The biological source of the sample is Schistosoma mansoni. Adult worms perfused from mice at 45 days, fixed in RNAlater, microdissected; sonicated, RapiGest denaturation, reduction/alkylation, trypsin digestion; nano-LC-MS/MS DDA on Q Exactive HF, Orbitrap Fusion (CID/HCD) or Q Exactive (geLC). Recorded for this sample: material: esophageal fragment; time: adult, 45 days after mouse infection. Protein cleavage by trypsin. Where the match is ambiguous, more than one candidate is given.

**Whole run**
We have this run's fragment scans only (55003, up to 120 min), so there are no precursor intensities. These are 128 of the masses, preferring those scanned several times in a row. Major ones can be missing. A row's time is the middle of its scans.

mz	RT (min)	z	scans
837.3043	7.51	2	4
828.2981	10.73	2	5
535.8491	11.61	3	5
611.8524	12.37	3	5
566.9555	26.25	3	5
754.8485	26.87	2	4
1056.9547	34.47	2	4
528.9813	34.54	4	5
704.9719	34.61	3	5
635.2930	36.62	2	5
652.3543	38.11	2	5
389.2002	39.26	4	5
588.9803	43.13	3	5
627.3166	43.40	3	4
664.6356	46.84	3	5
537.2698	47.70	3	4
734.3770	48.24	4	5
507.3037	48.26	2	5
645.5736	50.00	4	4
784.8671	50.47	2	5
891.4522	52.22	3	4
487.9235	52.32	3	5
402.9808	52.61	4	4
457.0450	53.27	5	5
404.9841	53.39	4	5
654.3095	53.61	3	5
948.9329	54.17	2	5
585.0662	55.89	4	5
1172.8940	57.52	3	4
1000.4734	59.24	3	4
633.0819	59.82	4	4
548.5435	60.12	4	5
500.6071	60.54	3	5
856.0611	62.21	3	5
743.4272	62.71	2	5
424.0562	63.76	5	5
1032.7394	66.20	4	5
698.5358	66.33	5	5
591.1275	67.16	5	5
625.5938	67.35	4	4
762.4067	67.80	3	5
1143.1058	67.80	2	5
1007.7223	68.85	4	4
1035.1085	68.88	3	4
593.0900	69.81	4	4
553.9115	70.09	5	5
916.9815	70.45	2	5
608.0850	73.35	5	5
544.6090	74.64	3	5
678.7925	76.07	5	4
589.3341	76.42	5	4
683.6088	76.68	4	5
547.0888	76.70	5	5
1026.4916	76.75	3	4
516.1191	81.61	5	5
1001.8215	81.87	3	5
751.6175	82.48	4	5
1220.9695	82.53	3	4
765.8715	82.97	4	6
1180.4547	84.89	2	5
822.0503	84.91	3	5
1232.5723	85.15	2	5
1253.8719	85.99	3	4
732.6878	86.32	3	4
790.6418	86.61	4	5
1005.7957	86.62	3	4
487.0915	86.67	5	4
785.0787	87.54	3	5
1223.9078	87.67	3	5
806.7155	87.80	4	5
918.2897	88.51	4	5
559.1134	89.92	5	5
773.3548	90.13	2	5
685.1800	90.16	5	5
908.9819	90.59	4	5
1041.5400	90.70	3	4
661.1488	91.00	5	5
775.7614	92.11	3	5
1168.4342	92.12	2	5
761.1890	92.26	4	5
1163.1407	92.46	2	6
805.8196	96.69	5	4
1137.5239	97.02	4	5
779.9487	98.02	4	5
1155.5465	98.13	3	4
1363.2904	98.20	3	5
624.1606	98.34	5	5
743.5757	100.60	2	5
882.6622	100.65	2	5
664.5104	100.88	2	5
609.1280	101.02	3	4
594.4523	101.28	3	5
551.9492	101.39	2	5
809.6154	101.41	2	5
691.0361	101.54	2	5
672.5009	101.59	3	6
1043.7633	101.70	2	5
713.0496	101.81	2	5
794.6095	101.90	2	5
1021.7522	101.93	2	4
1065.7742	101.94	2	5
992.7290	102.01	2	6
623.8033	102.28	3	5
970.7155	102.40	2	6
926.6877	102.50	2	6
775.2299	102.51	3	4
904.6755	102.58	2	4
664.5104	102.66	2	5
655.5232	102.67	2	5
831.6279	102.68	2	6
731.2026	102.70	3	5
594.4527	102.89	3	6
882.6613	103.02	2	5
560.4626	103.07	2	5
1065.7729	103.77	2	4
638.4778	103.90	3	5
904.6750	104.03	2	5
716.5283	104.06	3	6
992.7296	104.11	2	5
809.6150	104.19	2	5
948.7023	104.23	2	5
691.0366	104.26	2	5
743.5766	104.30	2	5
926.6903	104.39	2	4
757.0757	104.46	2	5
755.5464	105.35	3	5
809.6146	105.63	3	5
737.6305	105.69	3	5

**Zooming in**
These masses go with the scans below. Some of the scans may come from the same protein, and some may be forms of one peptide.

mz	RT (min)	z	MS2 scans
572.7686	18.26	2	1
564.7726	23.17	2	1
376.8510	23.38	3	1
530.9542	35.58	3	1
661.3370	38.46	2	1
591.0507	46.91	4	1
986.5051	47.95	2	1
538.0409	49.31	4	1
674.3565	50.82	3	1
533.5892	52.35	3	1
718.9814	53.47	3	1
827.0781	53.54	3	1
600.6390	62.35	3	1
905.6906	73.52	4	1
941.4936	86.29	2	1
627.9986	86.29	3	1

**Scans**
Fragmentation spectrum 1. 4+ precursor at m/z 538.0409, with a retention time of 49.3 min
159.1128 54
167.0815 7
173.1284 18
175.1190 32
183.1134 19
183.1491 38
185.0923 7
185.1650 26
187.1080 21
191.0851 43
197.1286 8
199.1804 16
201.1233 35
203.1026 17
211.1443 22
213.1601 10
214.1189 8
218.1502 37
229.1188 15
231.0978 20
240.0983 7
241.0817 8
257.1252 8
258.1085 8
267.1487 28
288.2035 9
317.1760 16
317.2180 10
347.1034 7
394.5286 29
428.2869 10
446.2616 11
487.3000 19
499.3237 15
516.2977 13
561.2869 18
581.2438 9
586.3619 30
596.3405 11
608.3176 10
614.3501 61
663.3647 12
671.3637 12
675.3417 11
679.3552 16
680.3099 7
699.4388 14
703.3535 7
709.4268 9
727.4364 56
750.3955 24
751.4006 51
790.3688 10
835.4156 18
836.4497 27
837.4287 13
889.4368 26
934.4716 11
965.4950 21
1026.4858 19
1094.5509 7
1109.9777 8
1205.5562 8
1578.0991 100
Ranking:
  KLIDSGIVTEQEFKDEVAK 90%
From: 2-oxoglutarate dehydrogenase complex component E1 (A0A3Q0KF78)
Annotated peaks: 218.1502 y2; 317.2180 y3; 159.1128 y3 2+; 446.2616 y4; 561.2869 y5; 836.4497 y7; 965.4950 y8; 614.3501 b6; 727.4364 b7; 201.1233 y2-NH3; 889.4368 y16-NH3 2+; 596.3405 b6-H2O; 709.4268 b7-H2O; 699.4388 a7
Further peaks fit a co-eluting peptide: HRDGDVVGDFPMLR, charge 3, m/z 538.60; its peaks: 175.1190 y1; 288.2035 y2; 516.2977 y4; 581.2438 b5; 663.3647 y5; 680.3099 b6; 835.4156 y7

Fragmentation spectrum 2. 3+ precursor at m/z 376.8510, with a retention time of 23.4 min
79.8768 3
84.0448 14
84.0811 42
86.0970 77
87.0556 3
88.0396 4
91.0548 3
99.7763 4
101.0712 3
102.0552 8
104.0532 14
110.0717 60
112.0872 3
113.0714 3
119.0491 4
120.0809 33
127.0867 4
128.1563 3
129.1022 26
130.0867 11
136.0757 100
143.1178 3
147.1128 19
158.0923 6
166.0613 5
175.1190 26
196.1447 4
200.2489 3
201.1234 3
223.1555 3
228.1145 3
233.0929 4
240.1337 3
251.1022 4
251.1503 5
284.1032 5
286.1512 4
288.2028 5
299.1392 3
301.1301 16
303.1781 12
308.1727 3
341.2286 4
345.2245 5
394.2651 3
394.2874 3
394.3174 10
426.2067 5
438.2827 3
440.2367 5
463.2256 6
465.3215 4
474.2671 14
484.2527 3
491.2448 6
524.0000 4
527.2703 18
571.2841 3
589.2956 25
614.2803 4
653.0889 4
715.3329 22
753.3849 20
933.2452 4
Ranking:
  YHLGMSHQR 99%
From: 2-oxoglutarate dehydrogenase complex component E1 (A0A3Q0KF78)
Annotated peaks: 175.1190 y1; 303.1781 y2; 440.2367 y3; 527.2703 y4; 715.3329 y6; 301.1301 b2; 158.0923 y1-NH3; 286.1512 y2-NH3; 223.1555 internal-HL-CO; 251.1503 internal-HL; 308.1727 internal-HLG; 84.0448 imm Q-NH3; 86.0970 imm L/I; 101.0712 imm Q; 104.0532 imm M; 110.0717 imm H; 112.0872 imm R-NH3; 136.0757 imm Y

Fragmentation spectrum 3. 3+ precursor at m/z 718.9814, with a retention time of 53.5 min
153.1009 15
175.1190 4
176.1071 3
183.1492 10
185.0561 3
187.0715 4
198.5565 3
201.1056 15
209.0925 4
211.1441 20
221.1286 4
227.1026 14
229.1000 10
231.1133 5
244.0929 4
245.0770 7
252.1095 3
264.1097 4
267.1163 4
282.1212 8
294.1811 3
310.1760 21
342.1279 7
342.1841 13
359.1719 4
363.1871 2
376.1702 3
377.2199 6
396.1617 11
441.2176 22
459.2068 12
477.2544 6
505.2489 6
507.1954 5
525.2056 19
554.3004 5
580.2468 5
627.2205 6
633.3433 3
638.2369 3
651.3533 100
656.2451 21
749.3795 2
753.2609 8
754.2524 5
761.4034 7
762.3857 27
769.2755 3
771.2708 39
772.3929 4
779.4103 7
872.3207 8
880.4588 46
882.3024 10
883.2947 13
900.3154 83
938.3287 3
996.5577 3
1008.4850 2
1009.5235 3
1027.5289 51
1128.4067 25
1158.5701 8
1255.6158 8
Ranking:
  SGHNEMDEPMFTQPLMYK 99%
From: 2-oxoglutarate dehydrogenase complex component E1 (A0A3Q0KF78)
Annotated peaks: 310.1760 y2; 441.2176 y3; 554.3004 y4; 651.3533 y5; 779.4103 y6; 880.4588 y7; 1027.5289 y8; 1158.5701 y9; 1255.6158 y10; 282.1212 b3; 396.1617 b4; 525.2056 b5; 656.2451 b6; 771.2708 b7; 900.3154 b8; 1128.4067 b10; 638.2369 b11 2+; 762.3857 y6-NH3; 1009.5235 y8-H2O; 264.1097 b3-H2O; 507.1954 b5-H2O; 753.2609 b7-H2O; 754.2524 b7-NH3; 882.3024 b8-H2O; 883.2947 b8-NH3; 872.3207 a8; 183.1492 internal-PL-CO; 201.1056 internal-PM-CO; 209.0925 internal-EP-H2O; 211.1441 internal-PL; 227.1026 internal-EP; 229.1000 internal-PM; 244.0929 internal-NE; 245.0770 internal-DE; 252.1095 internal-HN; 342.1279 internal-DEP; 342.1841 internal-PLM; 376.1702 internal-PMF; 505.2489 internal-PLMY

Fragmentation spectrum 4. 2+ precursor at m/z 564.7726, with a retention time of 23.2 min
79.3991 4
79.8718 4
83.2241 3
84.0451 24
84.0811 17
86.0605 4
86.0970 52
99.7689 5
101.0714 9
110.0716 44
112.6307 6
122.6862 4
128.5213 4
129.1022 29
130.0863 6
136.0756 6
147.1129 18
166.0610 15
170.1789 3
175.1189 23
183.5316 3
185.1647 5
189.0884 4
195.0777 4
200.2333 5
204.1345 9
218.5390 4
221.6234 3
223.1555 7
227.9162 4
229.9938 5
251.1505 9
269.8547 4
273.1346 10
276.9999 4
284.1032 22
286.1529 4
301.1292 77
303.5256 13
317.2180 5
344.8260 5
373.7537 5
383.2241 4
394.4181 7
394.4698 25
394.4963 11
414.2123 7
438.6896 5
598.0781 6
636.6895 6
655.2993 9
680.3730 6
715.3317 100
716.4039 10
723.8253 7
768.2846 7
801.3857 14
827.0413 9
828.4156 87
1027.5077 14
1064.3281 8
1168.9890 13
Same neutral mass as scan 2, in a different charge state and at about the same time. Recurring here: that scan's b2, y1 and y6.
Ranking:
  YHLGMSHQR 85%
  none of these 15%
From: 2-oxoglutarate dehydrogenase complex component E1 (A0A3Q0KF78)
Annotated peaks: 175.1189 y1; 715.3317 y6; 828.4156 y7; 301.1292 b2; 414.2123 b3; 286.1529 y2-NH3; 273.1346 a2; 223.1555 internal-HL-CO; 251.1505 internal-HL; 84.0451 imm Q-NH3; 86.0970 imm L/I; 101.0714 imm Q; 110.0716 imm H; 136.0756 imm Y

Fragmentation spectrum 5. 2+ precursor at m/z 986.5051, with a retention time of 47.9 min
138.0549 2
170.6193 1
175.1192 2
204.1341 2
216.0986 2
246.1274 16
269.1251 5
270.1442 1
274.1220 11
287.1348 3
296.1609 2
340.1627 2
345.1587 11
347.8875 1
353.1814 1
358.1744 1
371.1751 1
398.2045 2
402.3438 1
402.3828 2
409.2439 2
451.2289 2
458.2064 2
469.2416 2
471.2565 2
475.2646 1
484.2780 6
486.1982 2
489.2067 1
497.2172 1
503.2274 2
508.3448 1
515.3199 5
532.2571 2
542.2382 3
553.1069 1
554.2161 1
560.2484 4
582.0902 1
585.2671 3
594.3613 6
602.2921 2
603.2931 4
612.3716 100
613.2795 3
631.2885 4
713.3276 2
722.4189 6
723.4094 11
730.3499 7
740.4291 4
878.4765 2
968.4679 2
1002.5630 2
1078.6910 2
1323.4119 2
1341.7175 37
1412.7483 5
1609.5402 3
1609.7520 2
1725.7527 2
Ranking:
  C(cam)LASGAAPGNAYVQPPTLGK 99%
From: 2-oxoglutarate dehydrogenase complex component E1 (A0A3Q0KF78)
Annotated peaks: 204.1341 y2; 515.3199 y5; 612.3716 y6; 740.4291 y7; 1002.5630 y9; 1341.7175 y13; 1412.7483 y14; 274.1220 b2; 345.1587 b3; 489.2067 b5; 560.2484 b6; 631.2885 b7; 594.3613 y6-H2O; 722.4189 y7-H2O; 723.4094 y7-NH3; 542.2382 b6-H2O; 613.2795 b7-H2O; 246.1274 a2; 532.2571 a6; 603.2931 a7; 216.0986 internal-ASG; 269.1251 internal-PGN; 287.1348 internal-ASGA; 296.1609 internal-PPT; 340.1627 internal-APGN; 409.2439 internal-PPTL; 503.2274 internal-PGNAY; 602.2921 internal-PGNAYV

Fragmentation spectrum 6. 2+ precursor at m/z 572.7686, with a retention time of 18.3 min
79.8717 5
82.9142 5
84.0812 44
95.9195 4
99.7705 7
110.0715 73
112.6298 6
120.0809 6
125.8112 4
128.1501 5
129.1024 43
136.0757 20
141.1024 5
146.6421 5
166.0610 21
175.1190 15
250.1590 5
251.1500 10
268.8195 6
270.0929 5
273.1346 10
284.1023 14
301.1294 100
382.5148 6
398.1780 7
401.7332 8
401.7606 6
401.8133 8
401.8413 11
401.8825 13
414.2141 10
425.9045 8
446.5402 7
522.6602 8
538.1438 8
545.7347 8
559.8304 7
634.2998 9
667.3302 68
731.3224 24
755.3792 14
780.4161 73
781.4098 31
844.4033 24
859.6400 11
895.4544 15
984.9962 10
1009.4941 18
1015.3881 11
Compared with scan 2, this peptide measures about 15.99 Da heavier. The peaks in common include that scan's b2 and y1. Moved by the same mass: scan 2's y6 to 731.3224.
Ranking:
  YHLGM(ox)SHQR 90%
From: 2-oxoglutarate dehydrogenase complex component E1 (A0A3Q0KF78)
Annotated peaks: 175.1190 y1; 731.3224 y6; 844.4033 y7; 301.1294 b2; 414.2141 b3; 667.3302 y6-CH4SO; 780.4161 y7-CH4SO; 273.1346 a2; 110.0715 imm H; 136.0757 imm Y

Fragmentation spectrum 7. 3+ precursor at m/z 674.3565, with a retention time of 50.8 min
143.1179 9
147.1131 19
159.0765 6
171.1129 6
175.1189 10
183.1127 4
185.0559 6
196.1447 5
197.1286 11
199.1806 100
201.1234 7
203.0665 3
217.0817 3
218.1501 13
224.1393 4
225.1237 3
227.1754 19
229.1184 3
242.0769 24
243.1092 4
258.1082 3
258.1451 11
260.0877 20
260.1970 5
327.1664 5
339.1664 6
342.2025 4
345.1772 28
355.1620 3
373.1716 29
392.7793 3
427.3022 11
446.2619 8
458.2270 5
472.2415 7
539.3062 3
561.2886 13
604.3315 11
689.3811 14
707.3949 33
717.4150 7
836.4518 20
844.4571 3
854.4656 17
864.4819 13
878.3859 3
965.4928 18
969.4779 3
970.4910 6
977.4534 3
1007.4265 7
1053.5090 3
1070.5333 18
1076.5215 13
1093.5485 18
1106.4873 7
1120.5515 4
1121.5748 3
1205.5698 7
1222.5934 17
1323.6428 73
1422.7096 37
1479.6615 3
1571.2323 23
Relative to scan 1, the neutral mass is about 128.09 Da lighter. Shared peaks include that scan's y2, y4, y5, y7 and y8.
Ranking:
  LIDSGIVTEQEFKDEVAK 99%
From: 2-oxoglutarate dehydrogenase complex component E1 (A0A3Q0KF78)
Annotated peaks: 147.1131 y1; 218.1501 y2; 446.2619 y4; 561.2886 y5; 689.3811 y6; 836.4518 y7; 965.4928 y8; 1093.5485 y9; 1222.5934 y10; 1323.6428 y11; 1422.7096 y12; 227.1754 b2; 342.2025 b3; 201.1234 y2-NH3; 1076.5215 y9-NH3; 1205.5698 y10-NH3; 199.1806 a2; 143.1179 internal-GI-CO; 171.1129 internal-GI; 185.0559 internal-DS-H2O; 203.0665 internal-DS; 229.1184 internal-ID; 242.0769 internal-DSG-H2O; 258.1082 internal-EQ; 258.1451 internal-SGI; 260.0877 internal-DSG; 355.1620 internal-KDE-H2O; 373.1716 internal-KDE; 458.2270 internal-VTEQ; 472.2415 internal-KDEV
Further peaks fit a co-eluting peptide: SANFSENSLTDFPANIHR, charge 3, m/z 673.99; its peaks: 159.0765 b2; 175.1189 y1; 539.3062 y4; 707.3949 y6; 854.4656 y7; 1070.5333 y9

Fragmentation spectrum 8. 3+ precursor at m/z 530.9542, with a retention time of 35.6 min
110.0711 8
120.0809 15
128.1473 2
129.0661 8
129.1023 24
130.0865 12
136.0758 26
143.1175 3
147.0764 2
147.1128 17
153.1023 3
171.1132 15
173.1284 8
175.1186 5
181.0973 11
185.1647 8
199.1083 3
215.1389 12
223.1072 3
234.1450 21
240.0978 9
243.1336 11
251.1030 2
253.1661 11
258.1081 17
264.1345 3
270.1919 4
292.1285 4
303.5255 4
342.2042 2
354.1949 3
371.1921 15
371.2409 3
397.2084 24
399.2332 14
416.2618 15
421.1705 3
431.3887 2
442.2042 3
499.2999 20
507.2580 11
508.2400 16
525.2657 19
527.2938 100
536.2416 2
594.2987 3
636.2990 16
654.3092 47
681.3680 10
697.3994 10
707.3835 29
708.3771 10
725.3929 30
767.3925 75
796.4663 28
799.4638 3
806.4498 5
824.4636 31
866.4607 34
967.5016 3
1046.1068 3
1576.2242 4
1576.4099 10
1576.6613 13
Ranking:
  IREQPTVLEQYSK 99%
From: 2-oxoglutarate dehydrogenase complex component E1 (A0A3Q0KF78)
Annotated peaks: 147.1128 y1; 234.1450 y2; 397.2084 y3; 199.1083 y3 2+; 525.2657 y4; 654.3092 y5; 767.3925 y6; 866.4607 y7; 967.5016 y8; 270.1919 b2; 399.2332 b3; 527.2938 b4; 725.3929 b6; 824.4636 b7; 129.1023 y1-H2O; 130.0865 y1-NH3; 507.2580 y4-H2O; 508.2400 y4-NH3; 636.2990 y5-H2O; 253.1661 b2-NH3; 707.3835 b6-H2O; 354.1949 b6-H2O 2+; 806.4498 b7-H2O; 371.2409 a3; 499.2999 a4; 697.3994 a6; 796.4663 a7; 215.1389 internal-LE-CO; 223.1072 internal-YS-CO; 240.0978 internal-EQ-H2O; 243.1336 internal-LE; 251.1030 internal-YS; 258.1081 internal-EQ; 264.1345 internal-QY-CO; 292.1285 internal-QY; 342.2042 internal-VLE; 371.1921 internal-LEQ; 421.1705 internal-EQY; 136.0758 imm Y

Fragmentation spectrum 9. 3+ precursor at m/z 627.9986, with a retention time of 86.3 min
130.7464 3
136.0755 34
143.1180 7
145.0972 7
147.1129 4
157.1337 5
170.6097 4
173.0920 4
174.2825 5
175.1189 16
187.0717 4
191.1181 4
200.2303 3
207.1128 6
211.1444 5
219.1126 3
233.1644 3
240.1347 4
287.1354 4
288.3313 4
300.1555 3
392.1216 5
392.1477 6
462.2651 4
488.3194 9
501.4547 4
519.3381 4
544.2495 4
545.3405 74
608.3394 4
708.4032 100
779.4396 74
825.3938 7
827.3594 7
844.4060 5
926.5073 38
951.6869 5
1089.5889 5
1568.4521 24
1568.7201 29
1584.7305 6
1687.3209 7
Ranking:
  TANWALGELFAYGSLLR 99%
From: 2-oxoglutarate dehydrogenase complex component E1 (A0A3Q0KF78)
Annotated peaks: 175.1189 y1; 488.3194 y4; 545.3405 y5; 708.4032 y6; 779.4396 y7; 926.5073 y8; 173.0920 b2; 287.1354 b3; 544.2495 b5; 825.3938 b8-H2O; 145.0972 a2; 187.0717 internal-GE; 191.1181 internal-FA-CO; 219.1126 internal-FA; 300.1555 internal-LGE; 136.0755 imm Y

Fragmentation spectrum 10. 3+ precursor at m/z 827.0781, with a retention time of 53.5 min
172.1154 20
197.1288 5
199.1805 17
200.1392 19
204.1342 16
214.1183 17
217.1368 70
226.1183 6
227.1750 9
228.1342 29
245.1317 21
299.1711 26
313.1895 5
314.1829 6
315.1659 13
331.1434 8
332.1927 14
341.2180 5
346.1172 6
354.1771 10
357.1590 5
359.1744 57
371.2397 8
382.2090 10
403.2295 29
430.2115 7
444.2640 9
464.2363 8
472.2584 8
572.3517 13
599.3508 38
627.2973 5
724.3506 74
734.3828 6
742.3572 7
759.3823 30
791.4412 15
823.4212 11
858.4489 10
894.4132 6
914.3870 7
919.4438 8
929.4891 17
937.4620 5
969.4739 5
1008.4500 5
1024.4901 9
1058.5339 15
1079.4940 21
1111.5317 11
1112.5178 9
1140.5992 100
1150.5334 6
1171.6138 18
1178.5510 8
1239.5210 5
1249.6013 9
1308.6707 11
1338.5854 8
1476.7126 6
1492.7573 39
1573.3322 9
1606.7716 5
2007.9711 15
Ranking:
  MINLAVC(cam)ANPSHLEAVC(cam)PVAQGK 99%
From: 2-oxoglutarate dehydrogenase complex component E1 (A0A3Q0KF78)
Annotated peaks: 204.1342 y2; 332.1927 y3; 403.2295 y4; 599.3508 y6; 759.3823 y7; 858.4489 y8; 929.4891 y9; 1058.5339 y10; 1171.6138 y11; 1308.6707 y12; 1492.7573 y14; 919.4438 y17 2+; 2007.9711 y19; 245.1317 b2; 359.1744 b3; 472.2584 b4; 314.1829 y3-H2O; 315.1659 y3-NH3; 742.3572 y7-NH3; 217.1368 a2; 444.2640 a4; 197.1288 internal-PV; 200.1392 internal-IN-CO; 228.1342 internal-IN; 299.1711 internal-NLA; 331.1434 internal-AVC(cam); 341.2180 internal-INL; 346.1172 internal-C(cam)AN; 357.1590 internal-VC(cam)P

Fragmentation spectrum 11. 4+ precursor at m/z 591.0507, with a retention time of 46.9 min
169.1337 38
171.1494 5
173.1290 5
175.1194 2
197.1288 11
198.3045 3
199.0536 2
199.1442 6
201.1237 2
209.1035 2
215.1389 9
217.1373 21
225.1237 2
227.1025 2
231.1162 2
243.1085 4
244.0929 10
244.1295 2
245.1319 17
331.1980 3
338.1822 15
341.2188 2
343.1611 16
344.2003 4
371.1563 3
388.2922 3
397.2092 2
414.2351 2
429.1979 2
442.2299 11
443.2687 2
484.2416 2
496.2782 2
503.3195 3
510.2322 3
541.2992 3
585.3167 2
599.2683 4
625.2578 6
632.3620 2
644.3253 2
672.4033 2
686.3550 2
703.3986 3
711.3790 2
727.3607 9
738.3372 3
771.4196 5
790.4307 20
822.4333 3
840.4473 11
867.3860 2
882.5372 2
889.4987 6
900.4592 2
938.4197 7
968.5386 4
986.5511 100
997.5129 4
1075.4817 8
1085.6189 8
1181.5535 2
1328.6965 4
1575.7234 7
Ranking:
  VTNSLILHANADDPESVMHVAK 60%
  none of these 40%
From: 2-oxoglutarate dehydrogenase complex component E1 (A0A3Q0KF78), if the peptide is right
Annotated peaks: 585.3167 y5; 771.4196 y7; 900.4592 y8; 997.5129 y9; 201.1237 b2; 173.1290 a2
Further peaks fit a co-eluting peptide: LMVVDQVPVSAEDKIK, charge 3, m/z 590.99; its peaks: 245.1319 b2; 344.2003 b3; 388.2922 y3; 443.2687 b4; 503.3195 y4; 632.3620 y5; 686.3550 b6; 703.3986 y6; 790.4307 y7; 889.4987 y8; 986.5511 y9; 1085.6189 y10; 1328.6965 y12

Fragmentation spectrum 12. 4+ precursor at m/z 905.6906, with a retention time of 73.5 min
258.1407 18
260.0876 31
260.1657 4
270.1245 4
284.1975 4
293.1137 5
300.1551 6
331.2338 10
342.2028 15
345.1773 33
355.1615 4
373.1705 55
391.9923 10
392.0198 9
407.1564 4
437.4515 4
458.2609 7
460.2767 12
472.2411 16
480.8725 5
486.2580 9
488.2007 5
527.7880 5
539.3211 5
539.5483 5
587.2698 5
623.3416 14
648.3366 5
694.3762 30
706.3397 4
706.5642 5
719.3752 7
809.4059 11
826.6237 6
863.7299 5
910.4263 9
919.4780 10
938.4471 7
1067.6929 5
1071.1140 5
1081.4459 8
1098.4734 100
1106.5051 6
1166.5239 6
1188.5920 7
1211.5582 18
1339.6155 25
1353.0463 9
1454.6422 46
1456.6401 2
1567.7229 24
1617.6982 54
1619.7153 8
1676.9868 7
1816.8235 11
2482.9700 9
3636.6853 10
Ranking:
  LIDSGIVTEQEFKDEVAKYDQIC(cam)EDAYELAK 90%
From: 2-oxoglutarate dehydrogenase complex component E1 (A0A3Q0KF78)
Annotated peaks: 331.2338 y3; 460.2767 y4; 623.3416 y5; 694.3762 y6; 809.4059 y7; 938.4471 y8; 1098.4734 y9; 1211.5582 y10; 1339.6155 y11; 1454.6422 y12; 1617.6982 y13; 1816.8235 y15; 1567.7229 y26 2+; 342.2028 b3; 486.2580 b5; 1081.4459 y9-NH3; 458.2609 a5; 260.0876 internal-DSG; 293.1137 internal-YE; 300.1551 internal-EVA; 355.1615 internal-KDE-H2O; 373.1705 internal-KDE; 407.1564 internal-YDQ; 472.2411 internal-KDEV; 488.2007 internal-TEQE

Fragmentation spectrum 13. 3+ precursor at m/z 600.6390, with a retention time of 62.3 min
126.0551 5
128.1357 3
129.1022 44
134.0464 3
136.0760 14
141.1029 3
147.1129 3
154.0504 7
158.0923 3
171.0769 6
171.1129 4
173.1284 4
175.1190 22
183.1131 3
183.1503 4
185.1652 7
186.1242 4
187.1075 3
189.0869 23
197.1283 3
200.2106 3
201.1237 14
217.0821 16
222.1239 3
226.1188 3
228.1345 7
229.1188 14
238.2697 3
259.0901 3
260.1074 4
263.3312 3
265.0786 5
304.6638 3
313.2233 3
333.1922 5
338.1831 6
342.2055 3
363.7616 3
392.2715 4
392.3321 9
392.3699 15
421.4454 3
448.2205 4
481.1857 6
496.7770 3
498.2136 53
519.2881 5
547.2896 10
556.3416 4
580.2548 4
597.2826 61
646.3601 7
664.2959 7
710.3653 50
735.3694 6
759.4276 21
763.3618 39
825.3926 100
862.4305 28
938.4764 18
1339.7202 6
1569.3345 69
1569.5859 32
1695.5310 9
Ranking:
  SEFGKDVVIDLVC(cam)YR 99%
From: 2-oxoglutarate dehydrogenase complex component E1 (A0A3Q0KF78)
Annotated peaks: 175.1190 y1; 338.1831 y2; 498.2136 y3; 597.2826 y4; 710.3653 y5; 825.3926 y6; 938.4764 y7; 217.0821 b2; 664.2959 b6; 763.3618 b7; 862.4305 b8; 158.0923 y1-NH3; 481.1857 y3-NH3; 580.2548 y4-NH3; 189.0869 a2; 735.3694 a7; 186.1242 internal-GK; 201.1237 internal-ID-CO; 229.1188 internal-ID; 260.1074 internal-VC(cam); 333.1922 internal-FGK; 342.2055 internal-IDL; 448.2205 internal-FGKD; 136.0760 imm Y

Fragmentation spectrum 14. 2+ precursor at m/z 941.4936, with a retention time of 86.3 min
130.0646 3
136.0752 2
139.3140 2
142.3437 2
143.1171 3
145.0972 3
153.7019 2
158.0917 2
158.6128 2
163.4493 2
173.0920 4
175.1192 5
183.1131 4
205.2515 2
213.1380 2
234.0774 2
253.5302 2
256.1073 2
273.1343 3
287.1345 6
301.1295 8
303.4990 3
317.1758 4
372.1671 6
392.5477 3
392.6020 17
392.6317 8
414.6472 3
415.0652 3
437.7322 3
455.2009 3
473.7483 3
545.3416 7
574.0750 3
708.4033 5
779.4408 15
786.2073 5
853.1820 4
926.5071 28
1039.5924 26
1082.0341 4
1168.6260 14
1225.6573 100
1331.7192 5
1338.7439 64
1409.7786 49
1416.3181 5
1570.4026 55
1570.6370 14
The same neutral mass as scan 9, at another charge and at about the same time. Shared peaks include that scan's b2, b3, y1, y5, y6, y7 and y8.
Ranking:
  TANWALGELFAYGSLLR 99%
From: 2-oxoglutarate dehydrogenase complex component E1 (A0A3Q0KF78)
Annotated peaks: 175.1192 y1; 545.3416 y5; 708.4033 y6; 779.4408 y7; 926.5071 y8; 1039.5924 y9; 1168.6260 y10; 1225.6573 y11; 1338.7439 y12; 1409.7786 y13; 173.0920 b2; 287.1345 b3; 158.0917 y1-NH3; 455.2009 b4-H2O; 145.0972 a2; 273.1343 internal-NW-CO; 301.1295 internal-NW; 372.1671 internal-ANW; 136.0752 imm Y

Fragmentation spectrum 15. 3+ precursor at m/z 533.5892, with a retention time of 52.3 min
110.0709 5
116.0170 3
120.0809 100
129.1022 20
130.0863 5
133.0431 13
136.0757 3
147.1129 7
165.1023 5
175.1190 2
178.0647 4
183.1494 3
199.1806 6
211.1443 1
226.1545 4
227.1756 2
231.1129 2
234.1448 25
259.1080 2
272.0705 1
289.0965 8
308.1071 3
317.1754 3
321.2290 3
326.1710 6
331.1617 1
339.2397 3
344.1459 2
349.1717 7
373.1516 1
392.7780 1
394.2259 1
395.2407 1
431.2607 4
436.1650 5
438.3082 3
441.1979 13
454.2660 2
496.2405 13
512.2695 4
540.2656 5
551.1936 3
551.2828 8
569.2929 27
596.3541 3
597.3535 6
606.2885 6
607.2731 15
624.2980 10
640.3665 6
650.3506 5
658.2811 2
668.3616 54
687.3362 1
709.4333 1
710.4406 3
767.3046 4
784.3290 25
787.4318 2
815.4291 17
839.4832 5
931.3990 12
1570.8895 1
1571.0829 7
Ranking:
  KPLDDVFC(cam)QFDSK 99%
From: 2-oxoglutarate dehydrogenase complex component E1 (A0A3Q0KF78)
Annotated peaks: 147.1129 y1; 234.1448 y2; 349.1717 y3; 496.2405 y4; 624.2980 y5; 784.3290 y6; 931.3990 y7; 226.1545 b2; 339.2397 b3; 454.2660 b4; 569.2929 b5; 668.3616 b6; 815.4291 b7; 129.1022 y1-H2O; 130.0863 y1-NH3; 331.1617 y3-H2O; 606.2885 y5-H2O; 607.2731 y5-NH3; 767.3046 y6-NH3; 321.2290 b3-H2O; 551.2828 b5-H2O; 650.3506 b6-H2O; 326.1710 b6-NH3 2+; 640.3665 a6; 787.4318 a7; 183.1494 internal-PL-CO; 211.1443 internal-PL; 289.0965 internal-C(cam)Q; 308.1071 internal-FC(cam); 344.1459 internal-LDD; 436.1650 internal-FC(cam)Q; 441.1979 internal-PLDD; 540.2656 internal-PLDDV; 551.1936 internal-C(cam)QFD; 687.3362 internal-PLDDVF; 120.0809 imm F; 133.0431 imm C(cam)

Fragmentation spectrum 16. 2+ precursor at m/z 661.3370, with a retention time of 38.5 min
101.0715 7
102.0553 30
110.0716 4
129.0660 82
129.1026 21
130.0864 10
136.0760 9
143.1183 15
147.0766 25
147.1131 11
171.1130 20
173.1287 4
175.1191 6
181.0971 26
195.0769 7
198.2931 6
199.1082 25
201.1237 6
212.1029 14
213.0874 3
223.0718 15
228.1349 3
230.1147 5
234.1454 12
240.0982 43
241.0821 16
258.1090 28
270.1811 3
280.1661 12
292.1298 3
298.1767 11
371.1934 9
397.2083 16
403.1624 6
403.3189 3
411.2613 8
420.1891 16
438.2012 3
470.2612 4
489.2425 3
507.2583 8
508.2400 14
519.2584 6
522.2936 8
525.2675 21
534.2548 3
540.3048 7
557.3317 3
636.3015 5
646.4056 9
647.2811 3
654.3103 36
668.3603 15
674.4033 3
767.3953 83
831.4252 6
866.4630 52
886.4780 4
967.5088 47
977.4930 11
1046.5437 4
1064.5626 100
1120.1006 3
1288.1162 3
Relative to scan 8, this peptide measures about 269.18 Da lighter. Shared peaks include that scan's y1, y2, y3, y4, y5, y6, y7 and y8. Moved by the same mass: that scan's b4 to 258.1090 (b2 here).
Ranking:
  EQPTVLEQYSK 99%
From: 2-oxoglutarate dehydrogenase complex component E1 (A0A3Q0KF78)
Annotated peaks: 147.1131 y1; 234.1454 y2; 397.2083 y3; 525.2675 y4; 654.3103 y5; 767.3953 y6; 866.4630 y7; 967.5088 y8; 1064.5626 y9; 258.1090 b2; 668.3603 b6; 129.1026 y1-H2O; 130.0864 y1-NH3; 507.2583 y4-H2O; 508.2400 y4-NH3; 636.3015 y5-H2O; 1046.5437 y9-H2O; 240.0982 b2-H2O; 241.0821 b2-NH3; 438.2012 b4-H2O; 102.0553 a1; 230.1147 a2; 171.1130 internal-PT-CO; 173.1287 internal-TV-CO; 181.0971 internal-PT-H2O; 199.1082 internal-PT; 201.1237 internal-TV; 280.1661 internal-PTV-H2O; 292.1298 internal-QY; 298.1767 internal-PTV; 371.1934 internal-LEQ; 411.2613 internal-PTVL; 470.2612 internal-VLEQ; 534.2548 internal-LEQY; 540.3048 internal-PTVLE; 101.0715 imm Q; 136.0760 imm Y

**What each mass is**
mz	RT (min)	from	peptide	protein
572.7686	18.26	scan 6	YHLGM(ox)SHQR	2-oxoglutarate dehydrogenase complex component E1 (A0A3Q0KF78)
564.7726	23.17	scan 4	YHLGMSHQR	2-oxoglutarate dehydrogenase complex component E1 (A0A3Q0KF78)
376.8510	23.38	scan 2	YHLGMSHQR	2-oxoglutarate dehydrogenase complex component E1 (A0A3Q0KF78)
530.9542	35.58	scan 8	IREQPTVLEQYSK	2-oxoglutarate dehydrogenase complex component E1 (A0A3Q0KF78)
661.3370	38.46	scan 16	EQPTVLEQYSK	2-oxoglutarate dehydrogenase complex component E1 (A0A3Q0KF78)
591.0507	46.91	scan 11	VTNSLILHANADDPESVMHVAK (uncertain)	2-oxoglutarate dehydrogenase complex component E1 (A0A3Q0KF78), if the peptide is right
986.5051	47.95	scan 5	C(cam)LASGAAPGNAYVQPPTLGK	2-oxoglutarate dehydrogenase complex component E1 (A0A3Q0KF78)
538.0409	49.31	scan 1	KLIDSGIVTEQEFKDEVAK	2-oxoglutarate dehydrogenase complex component E1 (A0A3Q0KF78)
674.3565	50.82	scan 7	LIDSGIVTEQEFKDEVAK	2-oxoglutarate dehydrogenase complex component E1 (A0A3Q0KF78)
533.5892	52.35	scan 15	KPLDDVFC(cam)QFDSK	2-oxoglutarate dehydrogenase complex component E1 (A0A3Q0KF78)
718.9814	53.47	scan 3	SGHNEMDEPMFTQPLMYK	2-oxoglutarate dehydrogenase complex component E1 (A0A3Q0KF78)
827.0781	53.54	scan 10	MINLAVC(cam)ANPSHLEAVC(cam)PVAQGK	2-oxoglutarate dehydrogenase complex component E1 (A0A3Q0KF78)
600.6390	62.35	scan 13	SEFGKDVVIDLVC(cam)YR	2-oxoglutarate dehydrogenase complex component E1 (A0A3Q0KF78)
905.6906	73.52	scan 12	LIDSGIVTEQEFKDEVAKYDQIC(cam)EDAYELAK	2-oxoglutarate dehydrogenase complex component E1 (A0A3Q0KF78)
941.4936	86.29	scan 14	TANWALGELFAYGSLLR	2-oxoglutarate dehydrogenase complex component E1 (A0A3Q0KF78)
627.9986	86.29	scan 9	TANWALGELFAYGSLLR	2-oxoglutarate dehydrogenase complex component E1 (A0A3Q0KF78)

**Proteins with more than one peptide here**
- Scans 1, 2, 3, 4, 5, 6, 7, 8, 9, 10, 12, 13, 14, 15 and 16: 12 peptides of 2-oxoglutarate dehydrogenase complex component E1 (A0A3Q0KF78). These scans cover residues 69-88, 307-319, 332-340, 348-370, 478-492, 494-511, 513-557 and 629-645 of its 1001 residues. Scan 11 may belong here too.